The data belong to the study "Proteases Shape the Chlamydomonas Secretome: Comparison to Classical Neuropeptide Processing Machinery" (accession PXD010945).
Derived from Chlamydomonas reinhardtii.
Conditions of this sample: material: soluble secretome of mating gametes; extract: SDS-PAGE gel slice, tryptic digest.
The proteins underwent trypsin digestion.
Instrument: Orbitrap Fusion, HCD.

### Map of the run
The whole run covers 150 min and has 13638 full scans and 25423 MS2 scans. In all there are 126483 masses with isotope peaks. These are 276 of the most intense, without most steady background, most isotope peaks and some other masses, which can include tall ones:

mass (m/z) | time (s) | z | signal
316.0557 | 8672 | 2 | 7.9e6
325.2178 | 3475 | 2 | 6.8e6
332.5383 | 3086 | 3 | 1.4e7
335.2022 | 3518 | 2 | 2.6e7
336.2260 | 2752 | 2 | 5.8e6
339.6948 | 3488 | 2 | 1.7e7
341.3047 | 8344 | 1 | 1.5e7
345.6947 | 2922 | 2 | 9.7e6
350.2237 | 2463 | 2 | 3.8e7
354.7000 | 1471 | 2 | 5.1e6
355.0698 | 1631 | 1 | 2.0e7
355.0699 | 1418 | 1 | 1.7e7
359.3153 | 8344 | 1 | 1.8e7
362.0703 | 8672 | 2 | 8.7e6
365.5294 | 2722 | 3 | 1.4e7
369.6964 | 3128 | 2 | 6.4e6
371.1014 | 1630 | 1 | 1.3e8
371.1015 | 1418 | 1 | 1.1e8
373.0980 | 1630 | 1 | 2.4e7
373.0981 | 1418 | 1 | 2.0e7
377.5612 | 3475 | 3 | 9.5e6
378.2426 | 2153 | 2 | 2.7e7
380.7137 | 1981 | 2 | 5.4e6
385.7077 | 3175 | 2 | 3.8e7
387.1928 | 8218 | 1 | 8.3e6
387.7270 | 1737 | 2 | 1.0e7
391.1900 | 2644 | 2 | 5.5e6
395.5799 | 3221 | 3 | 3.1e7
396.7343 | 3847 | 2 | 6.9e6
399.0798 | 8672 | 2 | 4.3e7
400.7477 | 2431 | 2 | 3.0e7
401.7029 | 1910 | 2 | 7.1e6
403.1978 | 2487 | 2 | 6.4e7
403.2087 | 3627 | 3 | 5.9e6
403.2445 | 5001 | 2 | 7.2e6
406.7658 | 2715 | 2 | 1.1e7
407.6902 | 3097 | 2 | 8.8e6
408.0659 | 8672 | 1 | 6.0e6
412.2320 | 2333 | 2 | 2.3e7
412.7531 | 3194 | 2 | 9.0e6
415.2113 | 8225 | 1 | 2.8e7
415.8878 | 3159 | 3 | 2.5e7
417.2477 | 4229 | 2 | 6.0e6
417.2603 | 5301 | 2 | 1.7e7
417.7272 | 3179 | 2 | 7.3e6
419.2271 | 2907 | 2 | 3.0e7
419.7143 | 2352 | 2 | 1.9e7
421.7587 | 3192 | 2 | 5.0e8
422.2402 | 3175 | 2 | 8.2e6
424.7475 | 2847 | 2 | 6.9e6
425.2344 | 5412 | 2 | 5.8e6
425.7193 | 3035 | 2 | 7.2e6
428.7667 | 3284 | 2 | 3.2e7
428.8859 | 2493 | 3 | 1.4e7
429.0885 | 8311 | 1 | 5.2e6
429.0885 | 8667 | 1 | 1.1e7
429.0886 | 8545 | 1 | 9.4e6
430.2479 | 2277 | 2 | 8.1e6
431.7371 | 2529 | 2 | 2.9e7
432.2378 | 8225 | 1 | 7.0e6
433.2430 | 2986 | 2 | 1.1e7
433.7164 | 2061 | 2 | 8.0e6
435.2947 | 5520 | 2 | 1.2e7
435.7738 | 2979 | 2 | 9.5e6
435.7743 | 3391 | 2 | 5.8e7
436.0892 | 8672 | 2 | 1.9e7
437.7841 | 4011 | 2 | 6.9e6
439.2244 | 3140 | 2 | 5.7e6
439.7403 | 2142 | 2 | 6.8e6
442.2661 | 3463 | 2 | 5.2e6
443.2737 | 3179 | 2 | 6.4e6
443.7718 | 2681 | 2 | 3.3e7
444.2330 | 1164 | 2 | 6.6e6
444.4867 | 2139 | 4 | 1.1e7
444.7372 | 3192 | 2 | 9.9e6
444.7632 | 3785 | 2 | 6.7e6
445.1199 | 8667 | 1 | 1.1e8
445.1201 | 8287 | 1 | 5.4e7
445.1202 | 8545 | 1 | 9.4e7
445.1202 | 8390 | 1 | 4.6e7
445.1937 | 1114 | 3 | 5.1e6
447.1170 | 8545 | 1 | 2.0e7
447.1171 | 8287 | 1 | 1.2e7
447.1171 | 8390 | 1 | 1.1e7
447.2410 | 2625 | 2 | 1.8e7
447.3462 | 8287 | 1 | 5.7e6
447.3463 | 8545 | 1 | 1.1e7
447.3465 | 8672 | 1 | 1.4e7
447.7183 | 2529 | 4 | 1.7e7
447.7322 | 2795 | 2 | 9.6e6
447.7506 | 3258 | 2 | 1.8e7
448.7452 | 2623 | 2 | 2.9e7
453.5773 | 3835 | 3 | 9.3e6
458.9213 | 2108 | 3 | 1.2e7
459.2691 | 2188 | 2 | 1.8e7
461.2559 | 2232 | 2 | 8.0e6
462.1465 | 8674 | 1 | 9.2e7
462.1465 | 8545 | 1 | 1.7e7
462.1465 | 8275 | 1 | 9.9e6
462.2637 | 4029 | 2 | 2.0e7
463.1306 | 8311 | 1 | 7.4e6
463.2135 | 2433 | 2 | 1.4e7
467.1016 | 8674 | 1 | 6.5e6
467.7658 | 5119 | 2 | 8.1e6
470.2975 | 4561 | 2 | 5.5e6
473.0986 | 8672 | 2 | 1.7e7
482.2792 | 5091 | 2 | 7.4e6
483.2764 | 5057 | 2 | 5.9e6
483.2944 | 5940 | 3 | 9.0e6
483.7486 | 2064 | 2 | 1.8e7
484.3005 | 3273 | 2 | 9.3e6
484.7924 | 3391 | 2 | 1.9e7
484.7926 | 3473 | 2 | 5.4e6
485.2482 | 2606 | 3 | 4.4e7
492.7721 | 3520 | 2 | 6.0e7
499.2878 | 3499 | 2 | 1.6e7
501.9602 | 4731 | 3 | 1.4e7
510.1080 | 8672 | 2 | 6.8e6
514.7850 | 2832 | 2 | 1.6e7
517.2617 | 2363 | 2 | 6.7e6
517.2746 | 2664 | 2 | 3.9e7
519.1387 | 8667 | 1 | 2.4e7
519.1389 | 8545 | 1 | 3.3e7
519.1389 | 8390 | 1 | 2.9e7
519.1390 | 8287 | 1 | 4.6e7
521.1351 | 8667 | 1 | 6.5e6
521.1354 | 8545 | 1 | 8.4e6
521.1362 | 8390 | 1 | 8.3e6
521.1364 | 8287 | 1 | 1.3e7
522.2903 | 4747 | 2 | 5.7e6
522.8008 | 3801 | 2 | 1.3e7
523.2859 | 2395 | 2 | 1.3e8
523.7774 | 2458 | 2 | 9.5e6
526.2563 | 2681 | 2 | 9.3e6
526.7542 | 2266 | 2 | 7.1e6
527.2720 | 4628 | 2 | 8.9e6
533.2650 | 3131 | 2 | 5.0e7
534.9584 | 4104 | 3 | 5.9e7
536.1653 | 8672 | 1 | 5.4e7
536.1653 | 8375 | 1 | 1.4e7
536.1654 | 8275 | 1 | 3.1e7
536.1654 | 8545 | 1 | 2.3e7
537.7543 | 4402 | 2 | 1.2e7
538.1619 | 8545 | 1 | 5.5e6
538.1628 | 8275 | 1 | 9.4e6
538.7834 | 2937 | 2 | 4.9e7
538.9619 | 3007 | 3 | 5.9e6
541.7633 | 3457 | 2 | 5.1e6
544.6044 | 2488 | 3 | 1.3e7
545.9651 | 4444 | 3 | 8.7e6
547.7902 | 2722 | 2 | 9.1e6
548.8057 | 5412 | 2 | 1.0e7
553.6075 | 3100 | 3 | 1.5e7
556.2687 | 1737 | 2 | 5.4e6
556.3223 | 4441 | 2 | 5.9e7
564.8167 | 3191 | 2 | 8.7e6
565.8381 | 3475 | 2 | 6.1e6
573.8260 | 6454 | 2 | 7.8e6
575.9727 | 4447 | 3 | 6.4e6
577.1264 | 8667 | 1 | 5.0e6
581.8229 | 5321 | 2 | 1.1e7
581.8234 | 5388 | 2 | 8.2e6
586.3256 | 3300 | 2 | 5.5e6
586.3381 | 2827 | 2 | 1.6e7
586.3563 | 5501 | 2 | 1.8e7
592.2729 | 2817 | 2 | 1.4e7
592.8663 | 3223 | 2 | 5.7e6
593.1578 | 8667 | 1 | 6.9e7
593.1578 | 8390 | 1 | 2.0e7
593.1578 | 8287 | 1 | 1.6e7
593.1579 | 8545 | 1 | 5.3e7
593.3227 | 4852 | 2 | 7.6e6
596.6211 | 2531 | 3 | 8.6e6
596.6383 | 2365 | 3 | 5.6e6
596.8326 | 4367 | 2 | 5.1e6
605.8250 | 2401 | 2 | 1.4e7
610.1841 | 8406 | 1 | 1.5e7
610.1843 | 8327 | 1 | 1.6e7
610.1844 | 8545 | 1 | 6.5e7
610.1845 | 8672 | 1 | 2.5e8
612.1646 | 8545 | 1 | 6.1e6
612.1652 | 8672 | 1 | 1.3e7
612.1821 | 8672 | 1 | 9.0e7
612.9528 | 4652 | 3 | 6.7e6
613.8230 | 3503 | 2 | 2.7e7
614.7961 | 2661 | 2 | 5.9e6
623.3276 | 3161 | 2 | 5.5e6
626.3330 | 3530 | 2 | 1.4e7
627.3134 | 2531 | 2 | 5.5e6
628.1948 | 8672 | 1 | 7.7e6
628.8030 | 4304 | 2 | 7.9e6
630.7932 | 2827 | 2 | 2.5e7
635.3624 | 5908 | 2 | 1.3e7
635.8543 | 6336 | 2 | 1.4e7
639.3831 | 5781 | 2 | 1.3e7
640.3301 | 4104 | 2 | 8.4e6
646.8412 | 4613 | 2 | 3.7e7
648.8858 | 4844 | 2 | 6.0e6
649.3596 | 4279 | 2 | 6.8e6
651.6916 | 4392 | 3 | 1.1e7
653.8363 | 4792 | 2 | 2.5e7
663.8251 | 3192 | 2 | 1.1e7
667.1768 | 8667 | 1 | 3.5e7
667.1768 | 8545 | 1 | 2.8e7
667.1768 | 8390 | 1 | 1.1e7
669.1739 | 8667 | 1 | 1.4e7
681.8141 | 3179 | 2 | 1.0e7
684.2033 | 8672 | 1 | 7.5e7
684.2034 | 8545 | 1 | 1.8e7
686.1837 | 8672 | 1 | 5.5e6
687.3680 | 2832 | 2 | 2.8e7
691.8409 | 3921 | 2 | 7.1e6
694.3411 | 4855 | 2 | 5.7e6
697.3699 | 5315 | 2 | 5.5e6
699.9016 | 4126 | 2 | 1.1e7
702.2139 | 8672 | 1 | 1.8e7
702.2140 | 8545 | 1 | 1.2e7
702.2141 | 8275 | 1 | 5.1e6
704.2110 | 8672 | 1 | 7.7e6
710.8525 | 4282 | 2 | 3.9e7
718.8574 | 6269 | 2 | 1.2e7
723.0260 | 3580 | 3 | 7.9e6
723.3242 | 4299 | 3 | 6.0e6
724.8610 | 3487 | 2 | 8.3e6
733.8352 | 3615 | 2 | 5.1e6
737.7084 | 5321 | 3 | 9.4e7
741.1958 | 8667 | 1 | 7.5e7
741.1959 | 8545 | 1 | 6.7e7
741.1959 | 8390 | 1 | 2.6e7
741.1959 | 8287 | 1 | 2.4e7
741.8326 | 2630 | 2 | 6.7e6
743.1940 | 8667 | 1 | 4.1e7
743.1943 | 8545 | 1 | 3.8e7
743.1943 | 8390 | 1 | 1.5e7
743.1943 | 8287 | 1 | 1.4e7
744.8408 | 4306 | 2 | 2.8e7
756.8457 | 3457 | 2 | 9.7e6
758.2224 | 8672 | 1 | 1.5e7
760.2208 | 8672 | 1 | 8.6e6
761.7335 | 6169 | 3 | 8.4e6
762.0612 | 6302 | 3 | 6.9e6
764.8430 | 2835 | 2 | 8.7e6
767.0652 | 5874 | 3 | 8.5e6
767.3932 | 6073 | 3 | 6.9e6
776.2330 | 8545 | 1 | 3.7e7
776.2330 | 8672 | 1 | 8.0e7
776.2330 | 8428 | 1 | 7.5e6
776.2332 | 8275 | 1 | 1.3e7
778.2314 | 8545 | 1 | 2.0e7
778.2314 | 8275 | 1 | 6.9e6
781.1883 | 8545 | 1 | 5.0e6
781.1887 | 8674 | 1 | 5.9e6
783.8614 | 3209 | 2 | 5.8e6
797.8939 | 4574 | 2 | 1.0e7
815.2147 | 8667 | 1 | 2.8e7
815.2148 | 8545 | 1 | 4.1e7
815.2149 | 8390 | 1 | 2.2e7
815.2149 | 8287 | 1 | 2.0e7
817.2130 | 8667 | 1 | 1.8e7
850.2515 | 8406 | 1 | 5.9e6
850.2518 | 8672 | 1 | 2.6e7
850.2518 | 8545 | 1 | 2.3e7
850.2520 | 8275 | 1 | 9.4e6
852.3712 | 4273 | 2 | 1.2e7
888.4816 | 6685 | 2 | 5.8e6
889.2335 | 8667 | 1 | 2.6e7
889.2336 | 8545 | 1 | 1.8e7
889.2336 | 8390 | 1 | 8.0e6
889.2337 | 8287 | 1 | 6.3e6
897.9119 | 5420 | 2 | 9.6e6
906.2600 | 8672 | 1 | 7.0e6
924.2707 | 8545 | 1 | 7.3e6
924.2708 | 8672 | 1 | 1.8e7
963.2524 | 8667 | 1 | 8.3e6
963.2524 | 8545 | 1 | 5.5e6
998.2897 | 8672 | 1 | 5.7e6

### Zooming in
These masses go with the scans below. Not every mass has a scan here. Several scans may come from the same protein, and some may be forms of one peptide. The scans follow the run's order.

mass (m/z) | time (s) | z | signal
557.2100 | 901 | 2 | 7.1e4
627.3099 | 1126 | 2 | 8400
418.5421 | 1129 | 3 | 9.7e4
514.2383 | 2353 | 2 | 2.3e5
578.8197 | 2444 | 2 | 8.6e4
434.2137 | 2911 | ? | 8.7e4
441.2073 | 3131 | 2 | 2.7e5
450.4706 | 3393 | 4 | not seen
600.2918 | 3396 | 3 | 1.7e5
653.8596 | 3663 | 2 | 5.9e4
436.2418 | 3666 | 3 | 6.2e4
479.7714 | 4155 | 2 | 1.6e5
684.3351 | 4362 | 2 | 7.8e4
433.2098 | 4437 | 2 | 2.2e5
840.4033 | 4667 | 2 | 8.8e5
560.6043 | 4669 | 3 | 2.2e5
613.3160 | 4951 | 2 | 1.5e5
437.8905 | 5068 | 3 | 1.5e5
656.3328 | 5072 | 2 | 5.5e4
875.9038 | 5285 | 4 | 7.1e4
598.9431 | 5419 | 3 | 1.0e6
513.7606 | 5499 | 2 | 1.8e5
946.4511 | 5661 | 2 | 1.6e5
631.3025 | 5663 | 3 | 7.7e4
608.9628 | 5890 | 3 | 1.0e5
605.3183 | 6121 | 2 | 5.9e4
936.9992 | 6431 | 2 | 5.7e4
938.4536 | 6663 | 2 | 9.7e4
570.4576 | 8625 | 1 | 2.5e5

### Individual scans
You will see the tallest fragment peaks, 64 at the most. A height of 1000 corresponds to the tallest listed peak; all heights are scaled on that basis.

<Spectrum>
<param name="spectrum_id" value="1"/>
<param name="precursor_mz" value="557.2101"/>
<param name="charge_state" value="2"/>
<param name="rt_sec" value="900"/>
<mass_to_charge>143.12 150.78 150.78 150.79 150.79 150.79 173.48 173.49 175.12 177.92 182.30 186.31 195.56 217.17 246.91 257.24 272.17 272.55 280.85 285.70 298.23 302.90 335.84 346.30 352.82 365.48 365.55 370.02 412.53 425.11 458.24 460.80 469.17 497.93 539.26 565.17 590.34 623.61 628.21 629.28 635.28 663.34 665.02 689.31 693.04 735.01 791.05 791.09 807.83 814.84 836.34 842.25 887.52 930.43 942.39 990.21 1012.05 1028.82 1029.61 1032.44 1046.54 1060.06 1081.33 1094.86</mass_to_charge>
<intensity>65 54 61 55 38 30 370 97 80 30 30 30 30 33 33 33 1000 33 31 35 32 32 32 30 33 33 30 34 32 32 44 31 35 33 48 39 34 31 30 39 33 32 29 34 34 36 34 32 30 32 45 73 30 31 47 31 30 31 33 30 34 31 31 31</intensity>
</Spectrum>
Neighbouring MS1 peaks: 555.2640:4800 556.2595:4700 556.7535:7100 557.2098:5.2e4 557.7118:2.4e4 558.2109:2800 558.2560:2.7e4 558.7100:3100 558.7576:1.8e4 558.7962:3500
Fragment annotation:
| m/z | ion |
|---|---|
| 175.12 | y1+ |
| 272.17 | y2+ |
| 458.24 | y4+ |
| 689.31 | y6+ |
| 836.34 | y7+ |
| 425.11 | b3+ |
| 842.25 | b7+ |
Candidate sequences:
- NM[Dioxidation]M[Oxidation]C[Carbamidomethyl]AADPR - highly likely
Protein: Tubulin beta-1/beta-2 chain (TUBB1, P04690)

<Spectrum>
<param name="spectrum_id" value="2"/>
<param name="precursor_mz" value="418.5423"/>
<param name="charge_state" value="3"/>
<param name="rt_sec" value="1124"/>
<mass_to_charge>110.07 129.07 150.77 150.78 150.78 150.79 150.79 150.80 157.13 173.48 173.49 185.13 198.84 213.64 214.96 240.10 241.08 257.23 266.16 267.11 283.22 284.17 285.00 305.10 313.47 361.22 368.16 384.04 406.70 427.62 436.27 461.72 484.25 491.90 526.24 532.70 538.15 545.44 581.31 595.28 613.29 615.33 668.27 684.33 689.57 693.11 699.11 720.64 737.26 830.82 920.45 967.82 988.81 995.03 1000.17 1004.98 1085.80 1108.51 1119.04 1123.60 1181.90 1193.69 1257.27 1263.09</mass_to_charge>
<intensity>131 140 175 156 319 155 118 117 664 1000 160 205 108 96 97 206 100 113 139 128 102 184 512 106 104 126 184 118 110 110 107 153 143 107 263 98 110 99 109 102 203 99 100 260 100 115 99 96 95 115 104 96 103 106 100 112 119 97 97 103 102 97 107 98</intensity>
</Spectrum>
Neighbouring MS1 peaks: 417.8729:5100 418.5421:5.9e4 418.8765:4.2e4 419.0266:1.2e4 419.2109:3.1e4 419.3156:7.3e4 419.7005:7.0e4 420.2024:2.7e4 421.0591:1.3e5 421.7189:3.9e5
Fragment annotation:
| m/z | ion |
|---|---|
| 284.17 | y2+ |
| 484.25 | y4+ |
| 613.29 | y5+ |
| 684.33 | y6+ |
| 406.70 | y7++ |
| 185.13 | b2+ |
| 266.16 | y2-H2O+ |
| 595.28 | y5-H2O+ |
| 461.72 | y8-H2O++ |
| 526.24 | y9-H2O++ |
| 157.13 | a2+ |
| 110.07 | imm(H) |
Candidate sequences:
- ALEQQAEAEHK - almost certain
Protein: Superoxide dismutase (MSD2, A8JAX1)

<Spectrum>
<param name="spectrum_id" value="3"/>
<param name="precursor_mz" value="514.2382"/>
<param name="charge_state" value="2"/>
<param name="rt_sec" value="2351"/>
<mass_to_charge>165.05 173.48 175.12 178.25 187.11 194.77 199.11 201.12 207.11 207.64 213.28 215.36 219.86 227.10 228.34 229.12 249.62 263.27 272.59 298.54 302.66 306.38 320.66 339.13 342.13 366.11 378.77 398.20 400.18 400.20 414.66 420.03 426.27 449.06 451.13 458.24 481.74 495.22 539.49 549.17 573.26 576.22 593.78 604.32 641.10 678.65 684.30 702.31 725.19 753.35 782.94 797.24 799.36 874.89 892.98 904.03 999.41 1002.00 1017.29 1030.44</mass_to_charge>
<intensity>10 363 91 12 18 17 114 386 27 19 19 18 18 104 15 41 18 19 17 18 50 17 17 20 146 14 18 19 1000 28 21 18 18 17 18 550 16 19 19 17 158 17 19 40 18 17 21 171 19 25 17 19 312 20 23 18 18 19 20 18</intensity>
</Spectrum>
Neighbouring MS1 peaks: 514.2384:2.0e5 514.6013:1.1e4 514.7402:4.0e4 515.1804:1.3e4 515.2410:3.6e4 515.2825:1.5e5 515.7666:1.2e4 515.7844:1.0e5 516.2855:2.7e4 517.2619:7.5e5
Fragment annotation:
| m/z | ion |
|---|---|
| 175.12 | y1+ |
| 458.24 | y4+ |
| 573.26 | y5+ |
| 702.31 | y6+ |
| 799.36 | y7+ |
| 400.18 | y7++ |
| 229.12 | b2+ |
| 684.30 | y6-H2O+ |
| 201.12 | a2+ |
| 199.11 | int. PE-CO |
| 227.10 | int. PE |
| 342.13 | int. PED |
Candidate sequences:
- DIPEDPADR - almost certain
Protein: Lactoylglutathione lyase (CHLRE_04g216100v5, A0A2K3DTQ5)

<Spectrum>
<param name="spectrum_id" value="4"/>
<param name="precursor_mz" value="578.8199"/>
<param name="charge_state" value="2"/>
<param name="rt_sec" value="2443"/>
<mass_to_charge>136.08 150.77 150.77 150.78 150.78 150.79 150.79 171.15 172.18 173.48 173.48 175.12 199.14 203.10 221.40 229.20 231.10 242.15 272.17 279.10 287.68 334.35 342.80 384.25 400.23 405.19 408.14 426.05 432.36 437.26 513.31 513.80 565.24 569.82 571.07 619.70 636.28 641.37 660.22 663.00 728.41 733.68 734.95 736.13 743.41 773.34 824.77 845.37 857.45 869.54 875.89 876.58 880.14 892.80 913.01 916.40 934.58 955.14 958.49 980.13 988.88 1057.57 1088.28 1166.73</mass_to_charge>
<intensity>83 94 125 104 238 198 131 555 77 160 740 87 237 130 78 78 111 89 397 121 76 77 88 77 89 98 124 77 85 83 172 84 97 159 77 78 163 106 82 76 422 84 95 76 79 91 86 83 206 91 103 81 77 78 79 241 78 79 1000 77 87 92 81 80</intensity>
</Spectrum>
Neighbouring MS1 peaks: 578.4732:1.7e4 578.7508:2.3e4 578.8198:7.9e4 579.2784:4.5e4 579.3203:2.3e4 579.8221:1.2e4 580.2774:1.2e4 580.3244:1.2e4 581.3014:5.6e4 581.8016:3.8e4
Fragment annotation:
| m/z | ion |
|---|---|
| 175.12 | y1+ |
| 272.17 | y2+ |
| 400.23 | y3+ |
| 513.31 | y4+ |
| 641.37 | y5+ |
| 728.41 | y6+ |
| 857.45 | y7+ |
| 958.49 | y8+ |
| 1057.57 | y9+ |
| 199.14 | b2+ |
| 171.15 | a2+ |
| 569.82 | p-H2O++ |
Candidate sequences:
- VVTESQLQPR - almost certain
Protein: DUF1963 domain-containing protein (CHLRE_12g527150v5, A0A2K3D4J3)

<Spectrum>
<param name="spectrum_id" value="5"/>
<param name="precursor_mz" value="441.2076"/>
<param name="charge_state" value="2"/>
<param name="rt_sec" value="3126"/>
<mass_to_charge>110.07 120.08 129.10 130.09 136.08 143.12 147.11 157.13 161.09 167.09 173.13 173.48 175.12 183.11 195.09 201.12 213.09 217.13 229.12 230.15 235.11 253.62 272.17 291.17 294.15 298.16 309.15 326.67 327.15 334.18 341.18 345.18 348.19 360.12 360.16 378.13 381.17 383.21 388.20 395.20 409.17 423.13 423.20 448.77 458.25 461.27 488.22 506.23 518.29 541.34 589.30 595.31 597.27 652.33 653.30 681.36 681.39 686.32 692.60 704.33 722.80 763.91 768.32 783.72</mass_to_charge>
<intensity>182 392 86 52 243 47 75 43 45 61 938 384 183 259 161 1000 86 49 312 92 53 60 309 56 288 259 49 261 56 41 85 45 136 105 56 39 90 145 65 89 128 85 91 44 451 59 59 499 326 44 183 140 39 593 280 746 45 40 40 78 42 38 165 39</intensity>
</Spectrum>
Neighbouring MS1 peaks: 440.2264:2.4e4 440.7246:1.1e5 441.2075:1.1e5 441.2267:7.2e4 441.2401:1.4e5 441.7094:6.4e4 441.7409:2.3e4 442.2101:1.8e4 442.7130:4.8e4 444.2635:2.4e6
Fragment annotation:
| m/z | ion |
|---|---|
| 147.11 | y1+ |
| 294.15 | y2+ |
| 409.17 | y3+ |
| 506.23 | y4+ |
| 253.62 | y4++ |
| 653.30 | y5+ |
| 327.15 | y5++ |
| 768.32 | y6+ |
| 229.12 | b2+ |
| 129.10 | y1-H2O+ |
| 130.09 | y1-NH3+ |
| 230.15 | y2-CH4SO+ |
| 345.18 | y3-CH4SO+ |
| 488.22 | y4-H2O+ |
| 589.30 | y5-CH4SO+ |
| 704.33 | y6-CH4SO+ |
| 201.12 | a2+ |
| 360.12 | int. PDM[Oxidation] |
| 360.16 | int. DFP |
| 120.08 | imm(F) |
Candidate sequences:
- LDFPDM[Oxidation]K - almost certain
Protein: Lactoylglutathione lyase (CHLRE_04g216100v5, A0A2K3DTQ5)
Likely co-fragmented peptide: DLGHWPR (2+, m/z 440.72): y1+ 175.12, y2+ 272.17, b4+ 423.20, y3+ 458.25, y4+ 595.31, y5+ 652.33

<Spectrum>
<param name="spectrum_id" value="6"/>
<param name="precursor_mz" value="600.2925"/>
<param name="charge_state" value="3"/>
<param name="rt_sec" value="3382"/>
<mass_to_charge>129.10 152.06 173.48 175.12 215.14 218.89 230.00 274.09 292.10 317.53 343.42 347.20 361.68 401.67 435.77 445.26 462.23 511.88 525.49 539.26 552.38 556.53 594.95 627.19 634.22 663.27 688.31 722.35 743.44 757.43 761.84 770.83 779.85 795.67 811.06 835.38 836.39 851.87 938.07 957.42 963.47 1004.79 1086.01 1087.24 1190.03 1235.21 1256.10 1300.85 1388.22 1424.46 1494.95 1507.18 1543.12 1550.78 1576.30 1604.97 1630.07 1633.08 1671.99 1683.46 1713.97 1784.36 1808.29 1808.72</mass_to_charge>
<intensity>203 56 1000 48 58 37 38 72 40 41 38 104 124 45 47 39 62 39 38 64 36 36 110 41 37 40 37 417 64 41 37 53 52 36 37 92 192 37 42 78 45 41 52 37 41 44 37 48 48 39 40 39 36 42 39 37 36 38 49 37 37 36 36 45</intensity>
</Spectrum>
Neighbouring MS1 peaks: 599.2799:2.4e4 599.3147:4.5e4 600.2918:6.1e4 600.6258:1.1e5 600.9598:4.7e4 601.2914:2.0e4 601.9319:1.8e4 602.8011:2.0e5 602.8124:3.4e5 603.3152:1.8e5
Fragment annotation:
| m/z | ion |
|---|---|
| 175.12 | y1+ |
| 347.20 | y3+ |
| 462.23 | y4+ |
| 722.35 | y6+ |
| 361.68 | y6++ |
| 836.39 | y7+ |
| 688.31 | b6+ |
| 835.38 | b7+ |
| 963.47 | b8+ |
| 539.26 | b9++ |
| 770.83 | y13-NH3++ |
Candidate sequences:
- KLDDSEFKNPYDTAR - almost certain
Protein: RRM domain-containing protein (CHLRE_01g026450v5, A8HQ72)

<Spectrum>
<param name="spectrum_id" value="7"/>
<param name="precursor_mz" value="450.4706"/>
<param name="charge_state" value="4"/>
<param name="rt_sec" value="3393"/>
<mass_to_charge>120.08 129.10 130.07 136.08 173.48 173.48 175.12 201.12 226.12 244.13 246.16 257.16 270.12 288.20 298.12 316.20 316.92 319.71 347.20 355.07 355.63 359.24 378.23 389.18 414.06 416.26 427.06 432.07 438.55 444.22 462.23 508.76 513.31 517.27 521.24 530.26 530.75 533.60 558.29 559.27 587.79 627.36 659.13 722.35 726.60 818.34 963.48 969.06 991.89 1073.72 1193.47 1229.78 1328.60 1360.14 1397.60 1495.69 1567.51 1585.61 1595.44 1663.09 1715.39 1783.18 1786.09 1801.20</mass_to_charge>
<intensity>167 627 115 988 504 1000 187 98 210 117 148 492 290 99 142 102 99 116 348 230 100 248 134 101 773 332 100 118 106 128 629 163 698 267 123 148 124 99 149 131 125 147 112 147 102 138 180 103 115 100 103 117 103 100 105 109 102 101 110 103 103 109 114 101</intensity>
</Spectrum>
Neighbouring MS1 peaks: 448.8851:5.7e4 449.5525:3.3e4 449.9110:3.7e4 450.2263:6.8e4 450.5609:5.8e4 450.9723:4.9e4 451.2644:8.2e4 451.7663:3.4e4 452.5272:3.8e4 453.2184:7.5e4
The same neutral mass as scan 6, in a different charge state and at about the same time. Recurring here: scan 6's b8+, y1+, y3+, y4+ and y6+.
Fragment annotation:
| m/z | ion |
|---|---|
| 175.12 | y1+ |
| 246.16 | y2+ |
| 347.20 | y3+ |
| 462.23 | y4+ |
| 722.35 | y6+ |
| 559.27 | b5+ |
| 963.48 | b8+ |
| 587.79 | b10++ |
| 444.22 | y4-H2O+ |
| 530.26 | b9-H2O++ |
| 530.75 | b9-NH3++ |
| 120.08 | imm(F) |
| 136.08 | imm(Y) |
Candidate sequences:
- KLDDSEFKNPYDTAR - almost certain
Protein: RRM domain-containing protein (CHLRE_01g026450v5, A8HQ72)
Likely co-fragmented peptide: EWYDKNPGAIR (3+, m/z 450.23): y2+ 288.20, y3+ 359.24, y4+ 416.26, y5+ 513.31, y6+ 627.36

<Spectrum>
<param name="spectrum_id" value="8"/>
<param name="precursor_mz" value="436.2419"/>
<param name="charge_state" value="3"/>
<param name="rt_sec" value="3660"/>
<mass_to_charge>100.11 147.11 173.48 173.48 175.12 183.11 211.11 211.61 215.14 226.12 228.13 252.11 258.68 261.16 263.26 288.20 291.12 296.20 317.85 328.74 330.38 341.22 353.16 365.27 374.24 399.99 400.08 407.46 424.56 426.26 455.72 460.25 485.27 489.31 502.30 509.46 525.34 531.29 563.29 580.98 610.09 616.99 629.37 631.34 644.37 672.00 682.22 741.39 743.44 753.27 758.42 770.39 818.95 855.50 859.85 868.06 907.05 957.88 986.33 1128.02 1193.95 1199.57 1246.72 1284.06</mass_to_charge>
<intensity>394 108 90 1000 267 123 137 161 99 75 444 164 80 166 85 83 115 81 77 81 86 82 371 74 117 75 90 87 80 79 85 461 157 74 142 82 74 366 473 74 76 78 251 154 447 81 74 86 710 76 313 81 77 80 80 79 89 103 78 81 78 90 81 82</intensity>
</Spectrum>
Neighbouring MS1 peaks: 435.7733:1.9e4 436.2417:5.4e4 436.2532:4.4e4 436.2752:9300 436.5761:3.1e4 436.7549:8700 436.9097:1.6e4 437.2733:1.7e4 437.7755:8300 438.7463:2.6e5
Fragment annotation:
| m/z | ion |
|---|---|
| 147.11 | y1+ |
| 261.16 | y2+ |
| 374.24 | y3+ |
| 502.30 | y4+ |
| 631.34 | y5+ |
| 252.11 | b2+ |
| 353.16 | b3+ |
| 563.29 | b5+ |
| 485.27 | y4-NH3+ |
Candidate sequences:
- HNTPLLEQLNK - almost certain
Protein: Eukaryotic translation initiation factor 3 subunit C (CHLRE_04g217550v5, A0A2K3DTD5)

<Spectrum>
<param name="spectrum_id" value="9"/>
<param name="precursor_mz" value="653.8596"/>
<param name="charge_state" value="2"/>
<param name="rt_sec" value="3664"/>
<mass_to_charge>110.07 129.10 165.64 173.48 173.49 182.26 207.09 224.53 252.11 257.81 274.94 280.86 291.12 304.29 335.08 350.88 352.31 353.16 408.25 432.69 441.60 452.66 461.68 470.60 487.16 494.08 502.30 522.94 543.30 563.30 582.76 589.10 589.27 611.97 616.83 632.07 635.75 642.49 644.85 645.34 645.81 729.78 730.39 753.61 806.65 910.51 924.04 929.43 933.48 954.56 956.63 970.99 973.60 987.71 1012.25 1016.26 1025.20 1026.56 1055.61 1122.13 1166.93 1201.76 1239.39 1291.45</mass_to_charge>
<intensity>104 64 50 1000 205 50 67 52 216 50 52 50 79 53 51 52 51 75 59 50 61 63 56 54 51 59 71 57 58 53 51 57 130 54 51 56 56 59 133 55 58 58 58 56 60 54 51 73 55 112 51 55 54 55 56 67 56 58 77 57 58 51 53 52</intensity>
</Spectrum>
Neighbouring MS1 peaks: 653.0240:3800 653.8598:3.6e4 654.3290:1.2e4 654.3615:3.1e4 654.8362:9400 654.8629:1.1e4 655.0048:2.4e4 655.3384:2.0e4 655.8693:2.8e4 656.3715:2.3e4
The same neutral mass as scan 8, at another charge and at about the same time. Recurring here: that scan's b2+, b3+, b5+ and y4+.
Fragment annotation:
| m/z | ion |
|---|---|
| 502.30 | y4+ |
| 954.56 | y8+ |
| 1055.61 | y9+ |
| 252.11 | b2+ |
| 353.16 | b3+ |
| 563.30 | b5+ |
| 933.48 | b8+ |
| 129.10 | y1-H2O+ |
| 644.85 | p-H2O++ |
| 645.34 | p-NH3++ |
| 110.07 | imm(H) |
Candidate sequences:
- HNTPLLEQLNK - almost certain
Protein: Eukaryotic translation initiation factor 3 subunit C (CHLRE_04g217550v5, A0A2K3DTD5)

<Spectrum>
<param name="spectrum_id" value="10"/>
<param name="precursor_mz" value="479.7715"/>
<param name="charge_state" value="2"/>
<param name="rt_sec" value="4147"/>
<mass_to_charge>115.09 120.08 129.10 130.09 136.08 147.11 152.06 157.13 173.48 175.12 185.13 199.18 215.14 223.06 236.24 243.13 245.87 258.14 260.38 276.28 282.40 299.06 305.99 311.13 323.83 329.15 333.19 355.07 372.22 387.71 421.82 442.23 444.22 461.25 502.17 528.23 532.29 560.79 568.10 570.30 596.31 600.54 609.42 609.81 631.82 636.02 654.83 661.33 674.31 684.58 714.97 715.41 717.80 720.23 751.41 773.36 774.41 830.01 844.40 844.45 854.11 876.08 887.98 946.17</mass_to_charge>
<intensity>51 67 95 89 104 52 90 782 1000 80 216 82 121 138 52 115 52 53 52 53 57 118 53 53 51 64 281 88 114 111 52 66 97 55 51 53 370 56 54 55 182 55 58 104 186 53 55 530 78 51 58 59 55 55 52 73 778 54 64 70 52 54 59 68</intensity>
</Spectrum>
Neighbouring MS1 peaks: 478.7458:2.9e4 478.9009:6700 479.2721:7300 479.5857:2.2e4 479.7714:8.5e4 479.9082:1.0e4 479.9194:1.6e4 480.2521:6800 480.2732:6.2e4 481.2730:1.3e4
Fragment annotation:
| m/z | ion |
|---|---|
| 147.11 | y1+ |
| 333.19 | y2+ |
| 461.25 | y3+ |
| 532.29 | y4+ |
| 661.33 | y5+ |
| 774.41 | y6+ |
| 387.71 | y6++ |
| 185.13 | b2+ |
| 129.10 | y1-H2O+ |
| 130.09 | y1-NH3+ |
| 444.22 | y3-NH3+ |
| 157.13 | a2+ |
| 215.14 | int. IE-CO |
| 243.13 | int. IE |
| 311.13 | int. EAQ-H2O |
| 329.15 | int. EAQ |
| 442.23 | int. IEAQ |
Candidate sequences:
- ALIEAQWK - almost certain
Protein: Superoxide dismutase (MSD2, A8JAX1)

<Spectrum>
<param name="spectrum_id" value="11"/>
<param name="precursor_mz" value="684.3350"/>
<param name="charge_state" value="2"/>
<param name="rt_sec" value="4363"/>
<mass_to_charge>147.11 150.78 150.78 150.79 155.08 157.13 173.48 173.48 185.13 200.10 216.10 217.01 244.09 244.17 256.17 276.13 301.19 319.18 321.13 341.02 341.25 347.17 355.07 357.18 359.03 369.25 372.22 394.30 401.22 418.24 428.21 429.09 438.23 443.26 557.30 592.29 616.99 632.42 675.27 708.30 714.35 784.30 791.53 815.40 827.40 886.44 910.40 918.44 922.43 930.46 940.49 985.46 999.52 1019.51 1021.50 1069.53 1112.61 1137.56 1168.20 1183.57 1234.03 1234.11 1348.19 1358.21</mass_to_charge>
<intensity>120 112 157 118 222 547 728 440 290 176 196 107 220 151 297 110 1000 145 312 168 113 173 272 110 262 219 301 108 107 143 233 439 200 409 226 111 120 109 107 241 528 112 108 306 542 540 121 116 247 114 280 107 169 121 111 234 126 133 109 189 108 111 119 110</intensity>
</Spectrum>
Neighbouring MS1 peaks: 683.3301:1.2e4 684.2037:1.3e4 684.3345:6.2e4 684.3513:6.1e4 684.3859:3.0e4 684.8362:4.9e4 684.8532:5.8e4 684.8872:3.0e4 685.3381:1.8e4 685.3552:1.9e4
Fragment annotation: no ion series assigned
Candidate sequences: unidentified
A peptide near this m/z would explain some peaks: ALNEINQFYQK (2+, m/z 684.35): y1+ 147.11, b2+ 185.13, b4+ 428.21, y3+ 438.23, y6+ 827.40, b8+ 930.46, y7+ 940.49, y8+ 1069.53, y9+ 1183.57

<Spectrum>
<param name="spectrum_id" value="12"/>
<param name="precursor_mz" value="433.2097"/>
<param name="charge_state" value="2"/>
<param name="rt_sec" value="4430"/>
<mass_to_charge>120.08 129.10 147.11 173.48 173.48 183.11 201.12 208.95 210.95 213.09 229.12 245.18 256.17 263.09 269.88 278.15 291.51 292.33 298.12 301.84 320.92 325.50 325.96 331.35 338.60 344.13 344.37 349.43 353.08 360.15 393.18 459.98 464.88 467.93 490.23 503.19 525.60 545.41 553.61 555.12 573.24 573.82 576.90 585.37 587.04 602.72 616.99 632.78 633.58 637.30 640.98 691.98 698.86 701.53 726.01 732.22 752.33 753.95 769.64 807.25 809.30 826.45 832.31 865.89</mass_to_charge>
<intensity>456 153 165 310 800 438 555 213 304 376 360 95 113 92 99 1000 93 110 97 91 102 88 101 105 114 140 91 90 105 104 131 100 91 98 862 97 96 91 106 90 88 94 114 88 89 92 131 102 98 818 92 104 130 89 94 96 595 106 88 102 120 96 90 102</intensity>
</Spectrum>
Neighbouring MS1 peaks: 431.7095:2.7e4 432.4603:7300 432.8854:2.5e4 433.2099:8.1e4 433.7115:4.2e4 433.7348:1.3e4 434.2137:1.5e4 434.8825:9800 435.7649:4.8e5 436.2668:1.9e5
Relative to scan 5, the neutral mass is about 16.00 Da lighter. Recurring here: scan 5's b2+ and y1+. Moved by the same mass: scan 5's y2+ to 278.15, y3+ to 393.18, y4+ to 490.23, y5+ to 637.30, y6+ to 752.33.
Fragment annotation:
| m/z | ion |
|---|---|
| 147.11 | y1+ |
| 278.15 | y2+ |
| 393.18 | y3+ |
| 490.23 | y4+ |
| 637.30 | y5+ |
| 752.33 | y6+ |
| 229.12 | b2+ |
| 129.10 | y1-H2O+ |
| 201.12 | a2+ |
| 213.09 | int. PD |
| 344.13 | int. PDM |
| 360.15 | int. DFP |
| 120.08 | imm(F) |
Candidate sequences:
- LDFPDMK - almost certain
Protein: Lactoylglutathione lyase (CHLRE_04g216100v5, A0A2K3DTQ5)

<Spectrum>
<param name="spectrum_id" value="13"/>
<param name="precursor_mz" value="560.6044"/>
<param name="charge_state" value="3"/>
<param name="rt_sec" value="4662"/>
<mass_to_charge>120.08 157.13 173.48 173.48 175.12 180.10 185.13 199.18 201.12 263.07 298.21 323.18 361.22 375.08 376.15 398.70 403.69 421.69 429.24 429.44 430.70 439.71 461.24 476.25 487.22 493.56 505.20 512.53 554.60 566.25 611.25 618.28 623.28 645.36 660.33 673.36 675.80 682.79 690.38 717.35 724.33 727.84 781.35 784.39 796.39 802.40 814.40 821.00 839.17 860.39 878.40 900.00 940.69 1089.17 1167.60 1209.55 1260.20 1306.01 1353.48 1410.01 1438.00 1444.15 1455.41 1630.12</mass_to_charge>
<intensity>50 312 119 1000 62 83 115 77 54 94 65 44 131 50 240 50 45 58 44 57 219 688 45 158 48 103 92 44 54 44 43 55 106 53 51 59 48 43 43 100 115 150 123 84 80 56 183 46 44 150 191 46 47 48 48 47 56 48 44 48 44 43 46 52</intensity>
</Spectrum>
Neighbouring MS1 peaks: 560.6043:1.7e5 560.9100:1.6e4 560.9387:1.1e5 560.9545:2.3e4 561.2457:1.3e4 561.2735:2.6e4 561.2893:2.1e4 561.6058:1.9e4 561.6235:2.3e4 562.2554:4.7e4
Fragment annotation:
| m/z | ion |
|---|---|
| 175.12 | y1+ |
| 361.22 | y3+ |
| 476.25 | y4+ |
| 623.28 | y5+ |
| 724.33 | y6+ |
| 781.35 | y7+ |
| 878.40 | y8+ |
| 439.71 | y8++ |
| 618.28 | y11++ |
| 185.13 | b2+ |
| 298.21 | b3+ |
| 673.36 | b6+ |
| 802.40 | b7+ |
| 660.33 | y6-CH4SO+ |
| 717.35 | y7-CH4SO+ |
| 814.40 | y8-CH4SO+ |
| 860.39 | y8-H2O+ |
| 430.70 | y8-H2O++ |
| 682.79 | y12-H2O++ |
| 784.39 | b7-H2O+ |
| 157.13 | a2+ |
| 645.36 | a6+ |
| 554.60 | p-H2O+++ |
| 263.07 | int. M[Oxidation]D |
| 376.15 | int. LM[Oxidation]D |
| 505.20 | int. M[Oxidation]DLE |
Candidate sequences:
- AILM[Oxidation]DLEPGTM[Oxidation]DSVR - almost certain
Protein: Tubulin beta-1/beta-2 chain (TUBB1, P04690)

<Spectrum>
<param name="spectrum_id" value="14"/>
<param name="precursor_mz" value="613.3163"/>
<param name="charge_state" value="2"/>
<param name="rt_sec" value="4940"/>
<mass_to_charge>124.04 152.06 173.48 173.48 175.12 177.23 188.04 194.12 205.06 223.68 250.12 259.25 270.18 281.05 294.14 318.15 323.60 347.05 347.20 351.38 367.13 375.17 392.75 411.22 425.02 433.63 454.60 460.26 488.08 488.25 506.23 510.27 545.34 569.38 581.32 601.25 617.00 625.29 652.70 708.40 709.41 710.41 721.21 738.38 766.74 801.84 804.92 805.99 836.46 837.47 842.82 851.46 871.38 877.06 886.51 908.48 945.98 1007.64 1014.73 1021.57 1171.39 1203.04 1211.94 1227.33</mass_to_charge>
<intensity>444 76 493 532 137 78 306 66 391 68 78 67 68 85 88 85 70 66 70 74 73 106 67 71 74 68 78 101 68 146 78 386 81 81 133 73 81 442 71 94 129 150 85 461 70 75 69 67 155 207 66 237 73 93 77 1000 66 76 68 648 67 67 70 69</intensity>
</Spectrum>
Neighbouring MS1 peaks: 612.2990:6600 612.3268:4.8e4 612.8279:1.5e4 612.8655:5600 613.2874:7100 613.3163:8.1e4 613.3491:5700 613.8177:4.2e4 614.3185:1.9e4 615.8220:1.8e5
Fragment annotation:
| m/z | ion |
|---|---|
| 175.12 | y1+ |
| 347.20 | y3+ |
| 510.27 | y4+ |
| 625.29 | y5+ |
| 738.38 | y6+ |
| 851.46 | y7+ |
| 908.48 | y8+ |
| 1021.57 | y9+ |
| 205.06 | b2+ |
| 318.15 | b3+ |
| 375.17 | b4+ |
| 488.25 | b5+ |
| 460.26 | a5+ |
| 581.32 | p-CH4SO++ |
Candidate sequences:
- GM[Oxidation]LGLIDYATR - almost certain
Protein: RRM domain-containing protein (CHLRE_01g026450v5, A8HQ72)

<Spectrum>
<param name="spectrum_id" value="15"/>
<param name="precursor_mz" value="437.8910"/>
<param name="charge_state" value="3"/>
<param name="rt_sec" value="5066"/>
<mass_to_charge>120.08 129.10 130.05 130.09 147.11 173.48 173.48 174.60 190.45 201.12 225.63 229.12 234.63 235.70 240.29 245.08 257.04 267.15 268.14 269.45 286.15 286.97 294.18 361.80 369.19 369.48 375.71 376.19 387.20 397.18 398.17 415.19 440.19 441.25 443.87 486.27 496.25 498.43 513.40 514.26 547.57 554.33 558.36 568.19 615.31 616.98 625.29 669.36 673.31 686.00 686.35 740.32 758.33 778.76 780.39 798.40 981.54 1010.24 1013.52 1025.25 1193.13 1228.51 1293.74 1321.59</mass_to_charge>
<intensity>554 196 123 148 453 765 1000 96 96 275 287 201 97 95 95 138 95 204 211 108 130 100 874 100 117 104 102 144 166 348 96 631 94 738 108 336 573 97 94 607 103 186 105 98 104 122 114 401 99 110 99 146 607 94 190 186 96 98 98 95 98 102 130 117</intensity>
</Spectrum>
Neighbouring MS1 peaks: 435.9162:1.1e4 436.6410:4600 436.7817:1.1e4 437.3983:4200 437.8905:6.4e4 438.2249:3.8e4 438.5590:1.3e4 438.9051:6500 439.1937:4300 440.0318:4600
Fragment annotation:
| m/z | ion |
|---|---|
| 147.11 | y1+ |
| 294.18 | y2+ |
| 441.25 | y3+ |
| 554.33 | y4+ |
| 669.36 | y5+ |
| 798.40 | y6+ |
| 286.15 | b2+ |
| 415.19 | b3+ |
| 514.26 | b4+ |
| 758.33 | b6+ |
| 129.10 | y1-H2O+ |
| 130.09 | y1-NH3+ |
| 780.39 | y6-H2O+ |
| 268.14 | b2-H2O+ |
| 397.18 | b3-H2O+ |
| 398.17 | b3-NH3+ |
| 496.25 | b4-H2O+ |
| 625.29 | b5-H2O+ |
| 740.32 | b6-H2O+ |
| 387.20 | a3+ |
| 486.27 | a4+ |
| 201.12 | int. EV-CO |
| 229.12 | int. EV |
| 245.08 | int. ED |
| 376.19 | int. DLF |
| 120.08 | imm(F) |
Candidate sequences:
- EREVEDLFFK - almost certain
Protein: RRM domain-containing protein (CHLRE_01g026450v5, A8HQ72)

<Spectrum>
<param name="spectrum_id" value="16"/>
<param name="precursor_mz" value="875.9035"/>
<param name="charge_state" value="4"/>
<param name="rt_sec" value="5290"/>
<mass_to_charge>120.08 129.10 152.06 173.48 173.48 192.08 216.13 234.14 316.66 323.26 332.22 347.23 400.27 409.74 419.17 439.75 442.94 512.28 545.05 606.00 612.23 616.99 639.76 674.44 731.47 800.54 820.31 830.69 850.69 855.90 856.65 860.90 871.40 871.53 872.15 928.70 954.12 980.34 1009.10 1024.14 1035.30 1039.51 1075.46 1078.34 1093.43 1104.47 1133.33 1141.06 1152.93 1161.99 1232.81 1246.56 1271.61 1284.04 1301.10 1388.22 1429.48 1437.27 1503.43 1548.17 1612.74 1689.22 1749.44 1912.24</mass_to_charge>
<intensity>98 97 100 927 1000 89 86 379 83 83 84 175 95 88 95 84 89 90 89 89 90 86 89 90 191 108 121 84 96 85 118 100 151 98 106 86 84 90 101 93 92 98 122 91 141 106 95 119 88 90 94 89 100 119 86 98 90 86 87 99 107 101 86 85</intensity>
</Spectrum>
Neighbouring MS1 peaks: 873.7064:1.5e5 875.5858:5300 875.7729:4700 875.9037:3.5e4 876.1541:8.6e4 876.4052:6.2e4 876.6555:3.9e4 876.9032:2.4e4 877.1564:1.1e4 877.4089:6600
Fragment annotation:
| m/z | ion |
|---|---|
| 234.14 | y2+ |
| 347.23 | y3+ |
| 674.44 | y6+ |
| 731.47 | y7+ |
| 439.75 | y8++ |
| 820.31 | b7+ |
| 980.34 | b8+ |
| 1093.43 | b9+ |
| 639.76 | b11++ |
| 1075.46 | b18++ |
| 129.10 | y1-H2O+ |
| 216.13 | y2-H2O+ |
| 871.53 | y9-CH4SO+ |
| 871.40 | p-H2O++++ |
| 120.08 | imm(F) |
Candidate sequences:
- KEAESC[Carbamidomethyl]DC[Carbamidomethyl]LQGFQVC[Carbamidomethyl]HSLGGGTGSGM[Oxidation]GTLLISK - highly likely
Protein: Tubulin beta-1/beta-2 chain (TUBB1, P04690)

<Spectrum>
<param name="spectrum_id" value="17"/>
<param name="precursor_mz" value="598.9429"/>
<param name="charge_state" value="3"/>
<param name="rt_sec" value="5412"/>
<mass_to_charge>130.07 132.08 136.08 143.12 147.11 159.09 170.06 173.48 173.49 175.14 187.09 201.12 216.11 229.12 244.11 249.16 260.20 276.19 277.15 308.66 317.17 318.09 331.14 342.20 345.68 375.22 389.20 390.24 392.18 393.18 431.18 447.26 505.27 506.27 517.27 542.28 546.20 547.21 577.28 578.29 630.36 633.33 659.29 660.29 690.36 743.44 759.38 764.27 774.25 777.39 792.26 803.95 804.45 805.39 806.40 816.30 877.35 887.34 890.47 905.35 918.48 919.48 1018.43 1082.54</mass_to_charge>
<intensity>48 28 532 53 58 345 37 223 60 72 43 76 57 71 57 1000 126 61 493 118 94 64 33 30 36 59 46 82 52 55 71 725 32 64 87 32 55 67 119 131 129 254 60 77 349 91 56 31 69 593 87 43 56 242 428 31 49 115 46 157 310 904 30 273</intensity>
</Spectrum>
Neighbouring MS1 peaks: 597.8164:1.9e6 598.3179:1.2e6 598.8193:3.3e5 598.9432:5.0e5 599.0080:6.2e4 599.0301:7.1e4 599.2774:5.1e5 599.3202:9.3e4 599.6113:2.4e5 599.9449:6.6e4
Fragment annotation: no ion series assigned
Candidate sequences: no confident match

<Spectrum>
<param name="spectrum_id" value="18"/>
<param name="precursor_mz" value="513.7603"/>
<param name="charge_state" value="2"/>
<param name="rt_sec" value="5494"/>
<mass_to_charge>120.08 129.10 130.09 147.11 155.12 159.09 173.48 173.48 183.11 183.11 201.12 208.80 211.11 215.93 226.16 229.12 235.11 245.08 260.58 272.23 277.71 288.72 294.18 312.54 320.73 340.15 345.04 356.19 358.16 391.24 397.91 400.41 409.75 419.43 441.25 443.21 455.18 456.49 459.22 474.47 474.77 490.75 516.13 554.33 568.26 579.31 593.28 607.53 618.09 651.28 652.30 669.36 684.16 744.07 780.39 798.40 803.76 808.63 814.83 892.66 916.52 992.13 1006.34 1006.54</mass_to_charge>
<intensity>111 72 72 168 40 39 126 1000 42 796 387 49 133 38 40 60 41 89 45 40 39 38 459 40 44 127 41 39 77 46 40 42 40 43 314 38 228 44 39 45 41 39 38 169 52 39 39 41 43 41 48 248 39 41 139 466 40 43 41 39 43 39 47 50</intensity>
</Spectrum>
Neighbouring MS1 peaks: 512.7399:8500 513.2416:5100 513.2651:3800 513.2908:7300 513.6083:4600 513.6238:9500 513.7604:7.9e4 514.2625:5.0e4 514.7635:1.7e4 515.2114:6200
Compared with scan 15, this peptide measures about 285.15 Da lighter. Recurring here: that scan's y1+, y2+, y3+, y4+, y5+ and y6+. Shifted by that mass: that scan's b4+ to 229.12 (b2+ here).
Fragment annotation:
| m/z | ion |
|---|---|
| 147.11 | y1+ |
| 294.18 | y2+ |
| 441.25 | y3+ |
| 554.33 | y4+ |
| 669.36 | y5+ |
| 798.40 | y6+ |
| 229.12 | b2+ |
| 358.16 | b3+ |
| 129.10 | y1-H2O+ |
| 130.09 | y1-NH3+ |
| 780.39 | y6-H2O+ |
| 211.11 | b2-H2O+ |
| 340.15 | b3-H2O+ |
| 455.18 | b4-H2O+ |
| 568.26 | b5-H2O+ |
| 201.12 | a2+ |
| 245.08 | int. ED |
| 120.08 | imm(F) |
Candidate sequences:
- EVEDLFFK - almost certain
Protein: RRM domain-containing protein (CHLRE_01g026450v5, A8HQ72)

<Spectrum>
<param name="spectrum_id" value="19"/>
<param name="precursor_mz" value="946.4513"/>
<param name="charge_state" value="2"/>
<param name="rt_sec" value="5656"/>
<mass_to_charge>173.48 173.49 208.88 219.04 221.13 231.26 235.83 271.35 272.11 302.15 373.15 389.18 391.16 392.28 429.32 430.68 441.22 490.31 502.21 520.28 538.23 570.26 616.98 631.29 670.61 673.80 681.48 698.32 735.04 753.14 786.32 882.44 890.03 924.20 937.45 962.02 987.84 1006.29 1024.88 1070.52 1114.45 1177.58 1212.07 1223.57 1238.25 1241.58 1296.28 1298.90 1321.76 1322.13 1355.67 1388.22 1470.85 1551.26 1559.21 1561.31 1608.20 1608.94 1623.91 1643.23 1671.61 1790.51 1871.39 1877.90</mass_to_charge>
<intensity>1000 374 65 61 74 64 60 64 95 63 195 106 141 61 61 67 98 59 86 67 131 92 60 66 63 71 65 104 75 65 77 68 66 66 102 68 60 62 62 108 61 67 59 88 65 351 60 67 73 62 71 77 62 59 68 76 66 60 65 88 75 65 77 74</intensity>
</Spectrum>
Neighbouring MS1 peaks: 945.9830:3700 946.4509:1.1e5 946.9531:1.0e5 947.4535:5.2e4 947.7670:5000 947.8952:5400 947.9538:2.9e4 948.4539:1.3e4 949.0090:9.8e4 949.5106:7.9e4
Fragment annotation:
| m/z | ion |
|---|---|
| 441.22 | y3+ |
| 570.26 | y4+ |
| 698.32 | y5+ |
| 882.44 | y7+ |
| 1070.52 | y9+ |
| 1241.58 | y11+ |
| 391.16 | b4+ |
| 538.23 | b5+ |
| 1177.58 | y11-CH4SO+ |
| 1223.57 | y11-H2O+ |
| 272.11 | b3-H2O+ |
| 373.15 | b4-H2O+ |
| 937.45 | p-H2O++ |
Candidate sequences:
- MSATFIGNSTAIQEM[Oxidation]FK - almost certain
Protein: Tubulin beta-1/beta-2 chain (TUBB1, P04690)

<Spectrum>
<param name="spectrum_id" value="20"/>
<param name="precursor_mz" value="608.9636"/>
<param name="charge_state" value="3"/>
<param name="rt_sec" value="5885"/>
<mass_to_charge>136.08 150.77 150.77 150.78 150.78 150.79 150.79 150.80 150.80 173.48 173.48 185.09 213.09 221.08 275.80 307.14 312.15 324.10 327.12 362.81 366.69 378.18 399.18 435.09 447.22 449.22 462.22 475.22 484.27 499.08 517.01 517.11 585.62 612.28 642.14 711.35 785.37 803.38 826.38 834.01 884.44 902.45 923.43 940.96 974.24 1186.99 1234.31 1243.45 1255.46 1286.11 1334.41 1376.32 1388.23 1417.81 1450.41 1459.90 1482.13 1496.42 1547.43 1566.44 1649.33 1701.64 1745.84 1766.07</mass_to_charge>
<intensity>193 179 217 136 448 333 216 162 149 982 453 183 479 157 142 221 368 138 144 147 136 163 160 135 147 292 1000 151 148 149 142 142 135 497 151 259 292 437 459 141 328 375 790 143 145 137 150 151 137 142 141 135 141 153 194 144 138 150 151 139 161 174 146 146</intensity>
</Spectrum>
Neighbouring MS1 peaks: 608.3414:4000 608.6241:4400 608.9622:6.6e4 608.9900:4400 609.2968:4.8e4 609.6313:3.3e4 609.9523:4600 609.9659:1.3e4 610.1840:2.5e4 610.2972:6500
Fragment annotation:
| m/z | ion |
|---|---|
| 307.14 | y2+ |
| 378.18 | y3+ |
| 449.22 | y4+ |
| 612.28 | y5+ |
| 711.35 | y6+ |
| 826.38 | y7+ |
| 923.43 | y8+ |
| 462.22 | y8++ |
| 399.18 | b4+ |
| 803.38 | b8+ |
| 902.45 | b9+ |
| 785.37 | b8-H2O+ |
| 312.15 | int. VPD |
| 475.22 | int. PDVY |
| 136.08 | imm(Y) |
Candidate sequences:
- GFGHIGFSVPDVYAAC[Carbamidomethyl]K - almost certain
Protein: Lactoylglutathione lyase (CHLRE_04g216100v5, A0A2K3DTQ5)

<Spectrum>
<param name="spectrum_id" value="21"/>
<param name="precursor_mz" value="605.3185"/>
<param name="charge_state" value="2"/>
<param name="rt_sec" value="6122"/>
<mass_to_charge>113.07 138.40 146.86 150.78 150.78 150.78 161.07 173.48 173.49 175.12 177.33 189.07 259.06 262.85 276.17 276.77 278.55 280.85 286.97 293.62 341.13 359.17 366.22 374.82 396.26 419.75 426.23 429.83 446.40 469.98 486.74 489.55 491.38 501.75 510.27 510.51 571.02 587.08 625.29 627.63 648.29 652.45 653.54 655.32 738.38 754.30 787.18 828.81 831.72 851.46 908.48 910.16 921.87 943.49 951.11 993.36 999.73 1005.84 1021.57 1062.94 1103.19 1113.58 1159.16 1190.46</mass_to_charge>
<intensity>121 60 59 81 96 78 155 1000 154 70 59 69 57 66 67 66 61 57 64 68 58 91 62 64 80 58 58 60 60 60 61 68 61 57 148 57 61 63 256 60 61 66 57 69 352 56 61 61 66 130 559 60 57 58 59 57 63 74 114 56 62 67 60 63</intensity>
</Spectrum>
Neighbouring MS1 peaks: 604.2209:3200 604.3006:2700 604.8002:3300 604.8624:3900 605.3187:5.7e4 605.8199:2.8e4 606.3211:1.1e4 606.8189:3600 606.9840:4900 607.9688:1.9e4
Relative to scan 14, the neutral mass is about 16.00 Da lighter. Recurring here: that scan's y1+, y4+, y5+, y6+, y7+, y8+ and y9+. Moved by the same mass: scan 14's b2+ to 189.07, b4+ to 359.17.
Fragment annotation:
| m/z | ion |
|---|---|
| 175.12 | y1+ |
| 276.17 | y2+ |
| 510.27 | y4+ |
| 625.29 | y5+ |
| 738.38 | y6+ |
| 851.46 | y7+ |
| 426.23 | y7++ |
| 908.48 | y8+ |
| 1021.57 | y9+ |
| 189.07 | b2+ |
| 359.17 | b4+ |
| 161.07 | a2+ |
Candidate sequences:
- GMLGLIDYATR - almost certain
Protein: RRM domain-containing protein (CHLRE_01g026450v5, A8HQ72)

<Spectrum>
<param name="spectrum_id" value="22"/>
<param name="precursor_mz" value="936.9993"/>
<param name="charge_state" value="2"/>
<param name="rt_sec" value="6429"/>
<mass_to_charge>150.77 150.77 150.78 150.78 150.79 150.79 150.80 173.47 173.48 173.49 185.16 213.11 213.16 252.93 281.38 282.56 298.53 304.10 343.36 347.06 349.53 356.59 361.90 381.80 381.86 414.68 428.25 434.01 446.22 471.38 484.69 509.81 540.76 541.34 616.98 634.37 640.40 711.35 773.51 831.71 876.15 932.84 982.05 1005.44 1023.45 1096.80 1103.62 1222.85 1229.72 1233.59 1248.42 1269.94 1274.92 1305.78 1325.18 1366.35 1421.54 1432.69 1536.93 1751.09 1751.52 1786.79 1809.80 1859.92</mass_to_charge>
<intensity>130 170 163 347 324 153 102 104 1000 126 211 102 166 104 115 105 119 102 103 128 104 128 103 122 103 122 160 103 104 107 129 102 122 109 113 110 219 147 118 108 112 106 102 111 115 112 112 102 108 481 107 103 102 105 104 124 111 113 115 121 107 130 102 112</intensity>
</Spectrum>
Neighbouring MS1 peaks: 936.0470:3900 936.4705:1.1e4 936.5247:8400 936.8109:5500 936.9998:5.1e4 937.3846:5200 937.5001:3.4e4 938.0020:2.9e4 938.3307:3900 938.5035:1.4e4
Fragment annotation:
| m/z | ion |
|---|---|
| 1023.45 | y8+ |
| 1233.59 | y10+ |
| 213.16 | b2+ |
| 640.40 | b6+ |
| 1005.44 | y8-H2O+ |
| 185.16 | a2+ |
Candidate sequences:
- VIVTNLPLSC[Carbamidomethyl]SWQDLK - about even
Protein: RRM domain-containing protein (CHLRE_01g026450v5, A8HQ72), if the peptide is right

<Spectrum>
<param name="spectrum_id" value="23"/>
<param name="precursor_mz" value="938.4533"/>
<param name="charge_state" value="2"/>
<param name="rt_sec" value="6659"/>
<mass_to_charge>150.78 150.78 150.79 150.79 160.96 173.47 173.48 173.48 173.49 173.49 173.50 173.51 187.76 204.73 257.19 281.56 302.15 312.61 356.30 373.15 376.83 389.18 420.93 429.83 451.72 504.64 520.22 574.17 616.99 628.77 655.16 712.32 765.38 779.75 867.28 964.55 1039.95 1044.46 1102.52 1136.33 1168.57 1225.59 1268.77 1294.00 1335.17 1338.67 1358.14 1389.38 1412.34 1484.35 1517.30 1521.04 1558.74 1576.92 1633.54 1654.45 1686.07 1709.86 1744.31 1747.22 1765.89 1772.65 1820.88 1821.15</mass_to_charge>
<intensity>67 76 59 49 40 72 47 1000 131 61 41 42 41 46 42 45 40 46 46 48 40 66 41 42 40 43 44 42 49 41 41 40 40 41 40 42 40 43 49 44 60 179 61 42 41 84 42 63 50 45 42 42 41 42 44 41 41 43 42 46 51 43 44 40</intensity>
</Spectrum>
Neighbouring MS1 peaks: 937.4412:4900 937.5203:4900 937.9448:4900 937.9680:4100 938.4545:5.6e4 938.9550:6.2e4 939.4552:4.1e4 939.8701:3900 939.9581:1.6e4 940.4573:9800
Fragment annotation:
| m/z | ion |
|---|---|
| 1168.57 | y10+ |
| 1225.59 | y11+ |
| 1338.67 | y12+ |
| 373.15 | b4-H2O+ |
| 520.22 | b5-H2O+ |
Candidate sequences:
- MSATFIGNSTAIQEMFK - about even
Protein: Tubulin beta-1/beta-2 chain (TUBB1, P04690), if the peptide is right

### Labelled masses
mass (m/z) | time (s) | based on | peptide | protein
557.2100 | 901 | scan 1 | NM[Dioxidation]M[Oxidation]C[Carbamidomethyl]AADPR | TUBB1
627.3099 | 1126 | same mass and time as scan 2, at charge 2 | ALEQQAEAEHK | MSD2
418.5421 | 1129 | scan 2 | ALEQQAEAEHK | MSD2
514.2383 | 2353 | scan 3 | DIPEDPADR | Lactoylglutathione lyase (A0A2K3DTQ5)
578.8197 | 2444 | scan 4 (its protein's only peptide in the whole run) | VVTESQLQPR | DUF1963 domain-containing protein (A0A2K3D4J3) (rests on one peptide)
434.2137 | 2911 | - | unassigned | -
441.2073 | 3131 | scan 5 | LDFPDM[Oxidation]K | Lactoylglutathione lyase (A0A2K3DTQ5)
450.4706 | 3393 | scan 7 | KLDDSEFKNPYDTAR | RRM domain-containing protein (A8HQ72)
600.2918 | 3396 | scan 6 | KLDDSEFKNPYDTAR | RRM domain-containing protein (A8HQ72)
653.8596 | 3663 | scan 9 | HNTPLLEQLNK | Eukaryotic translation initiation factor 3 subunit C (A0A2K3DTD5)
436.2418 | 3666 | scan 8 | HNTPLLEQLNK | Eukaryotic translation initiation factor 3 subunit C (A0A2K3DTD5)
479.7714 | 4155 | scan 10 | ALIEAQWK | MSD2
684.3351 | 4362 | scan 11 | unassigned | -
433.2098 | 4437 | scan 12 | LDFPDMK | Lactoylglutathione lyase (A0A2K3DTQ5)
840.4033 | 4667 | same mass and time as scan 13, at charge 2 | AILM[Oxidation]DLEPGTM[Oxidation]DSVR | TUBB1
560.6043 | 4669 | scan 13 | AILM[Oxidation]DLEPGTM[Oxidation]DSVR | TUBB1
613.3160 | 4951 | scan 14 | GM[Oxidation]LGLIDYATR | RRM domain-containing protein (A8HQ72)
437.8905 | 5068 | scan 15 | EREVEDLFFK | RRM domain-containing protein (A8HQ72)
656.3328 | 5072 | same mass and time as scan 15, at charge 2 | EREVEDLFFK | RRM domain-containing protein (A8HQ72)
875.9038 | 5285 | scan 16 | KEAESC[Carbamidomethyl]DC[Carbamidomethyl]LQGFQVC[Carbamidomethyl]HSLGGGTGSGM[Oxidation]GTLLISK | TUBB1
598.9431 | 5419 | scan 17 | unassigned | -
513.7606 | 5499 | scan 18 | EVEDLFFK | RRM domain-containing protein (A8HQ72)
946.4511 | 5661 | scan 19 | MSATFIGNSTAIQEM[Oxidation]FK | TUBB1
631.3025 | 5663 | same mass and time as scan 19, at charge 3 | MSATFIGNSTAIQEM[Oxidation]FK | TUBB1
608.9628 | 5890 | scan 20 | GFGHIGFSVPDVYAAC[Carbamidomethyl]K | Lactoylglutathione lyase (A0A2K3DTQ5)
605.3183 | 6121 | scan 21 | GMLGLIDYATR | RRM domain-containing protein (A8HQ72)
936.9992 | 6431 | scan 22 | VIVTNLPLSC[Carbamidomethyl]SWQDLK (uncertain) | RRM domain-containing protein (A8HQ72), if the peptide is right
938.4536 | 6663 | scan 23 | MSATFIGNSTAIQEMFK (uncertain) | TUBB1, if the peptide is right
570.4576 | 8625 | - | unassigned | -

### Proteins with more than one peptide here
- Scans 1, 13, 16 and 19: 4 peptides of Tubulin beta-1/beta-2 chain (TUBB1, P04690). These scans cover residues 63-77, 122-154, 298-306 and 363-379 of its 443 residues. Scan 23 may belong here too.
- Scans 2 and 10: 2 peptides of Superoxide dismutase (MSD2, A8JAX1). These scans cover residues 66-76 and 121-128 of its 223 residues.
- Scans 3, 5, 12 and 20: 3 peptides of Lactoylglutathione lyase (CHLRE_04g216100v5, A0A2K3DTQ5). These scans cover residues 97-103, 116-124 and 161-177 of its 225 residues.
- Scans 6, 7, 14, 15, 18 and 21: 4 peptides of RRM domain-containing protein (CHLRE_01g026450v5, A8HQ72). These scans cover residues 17-26, 206-216 and 225-239 of its 338 residues. Scan 22 may belong here too.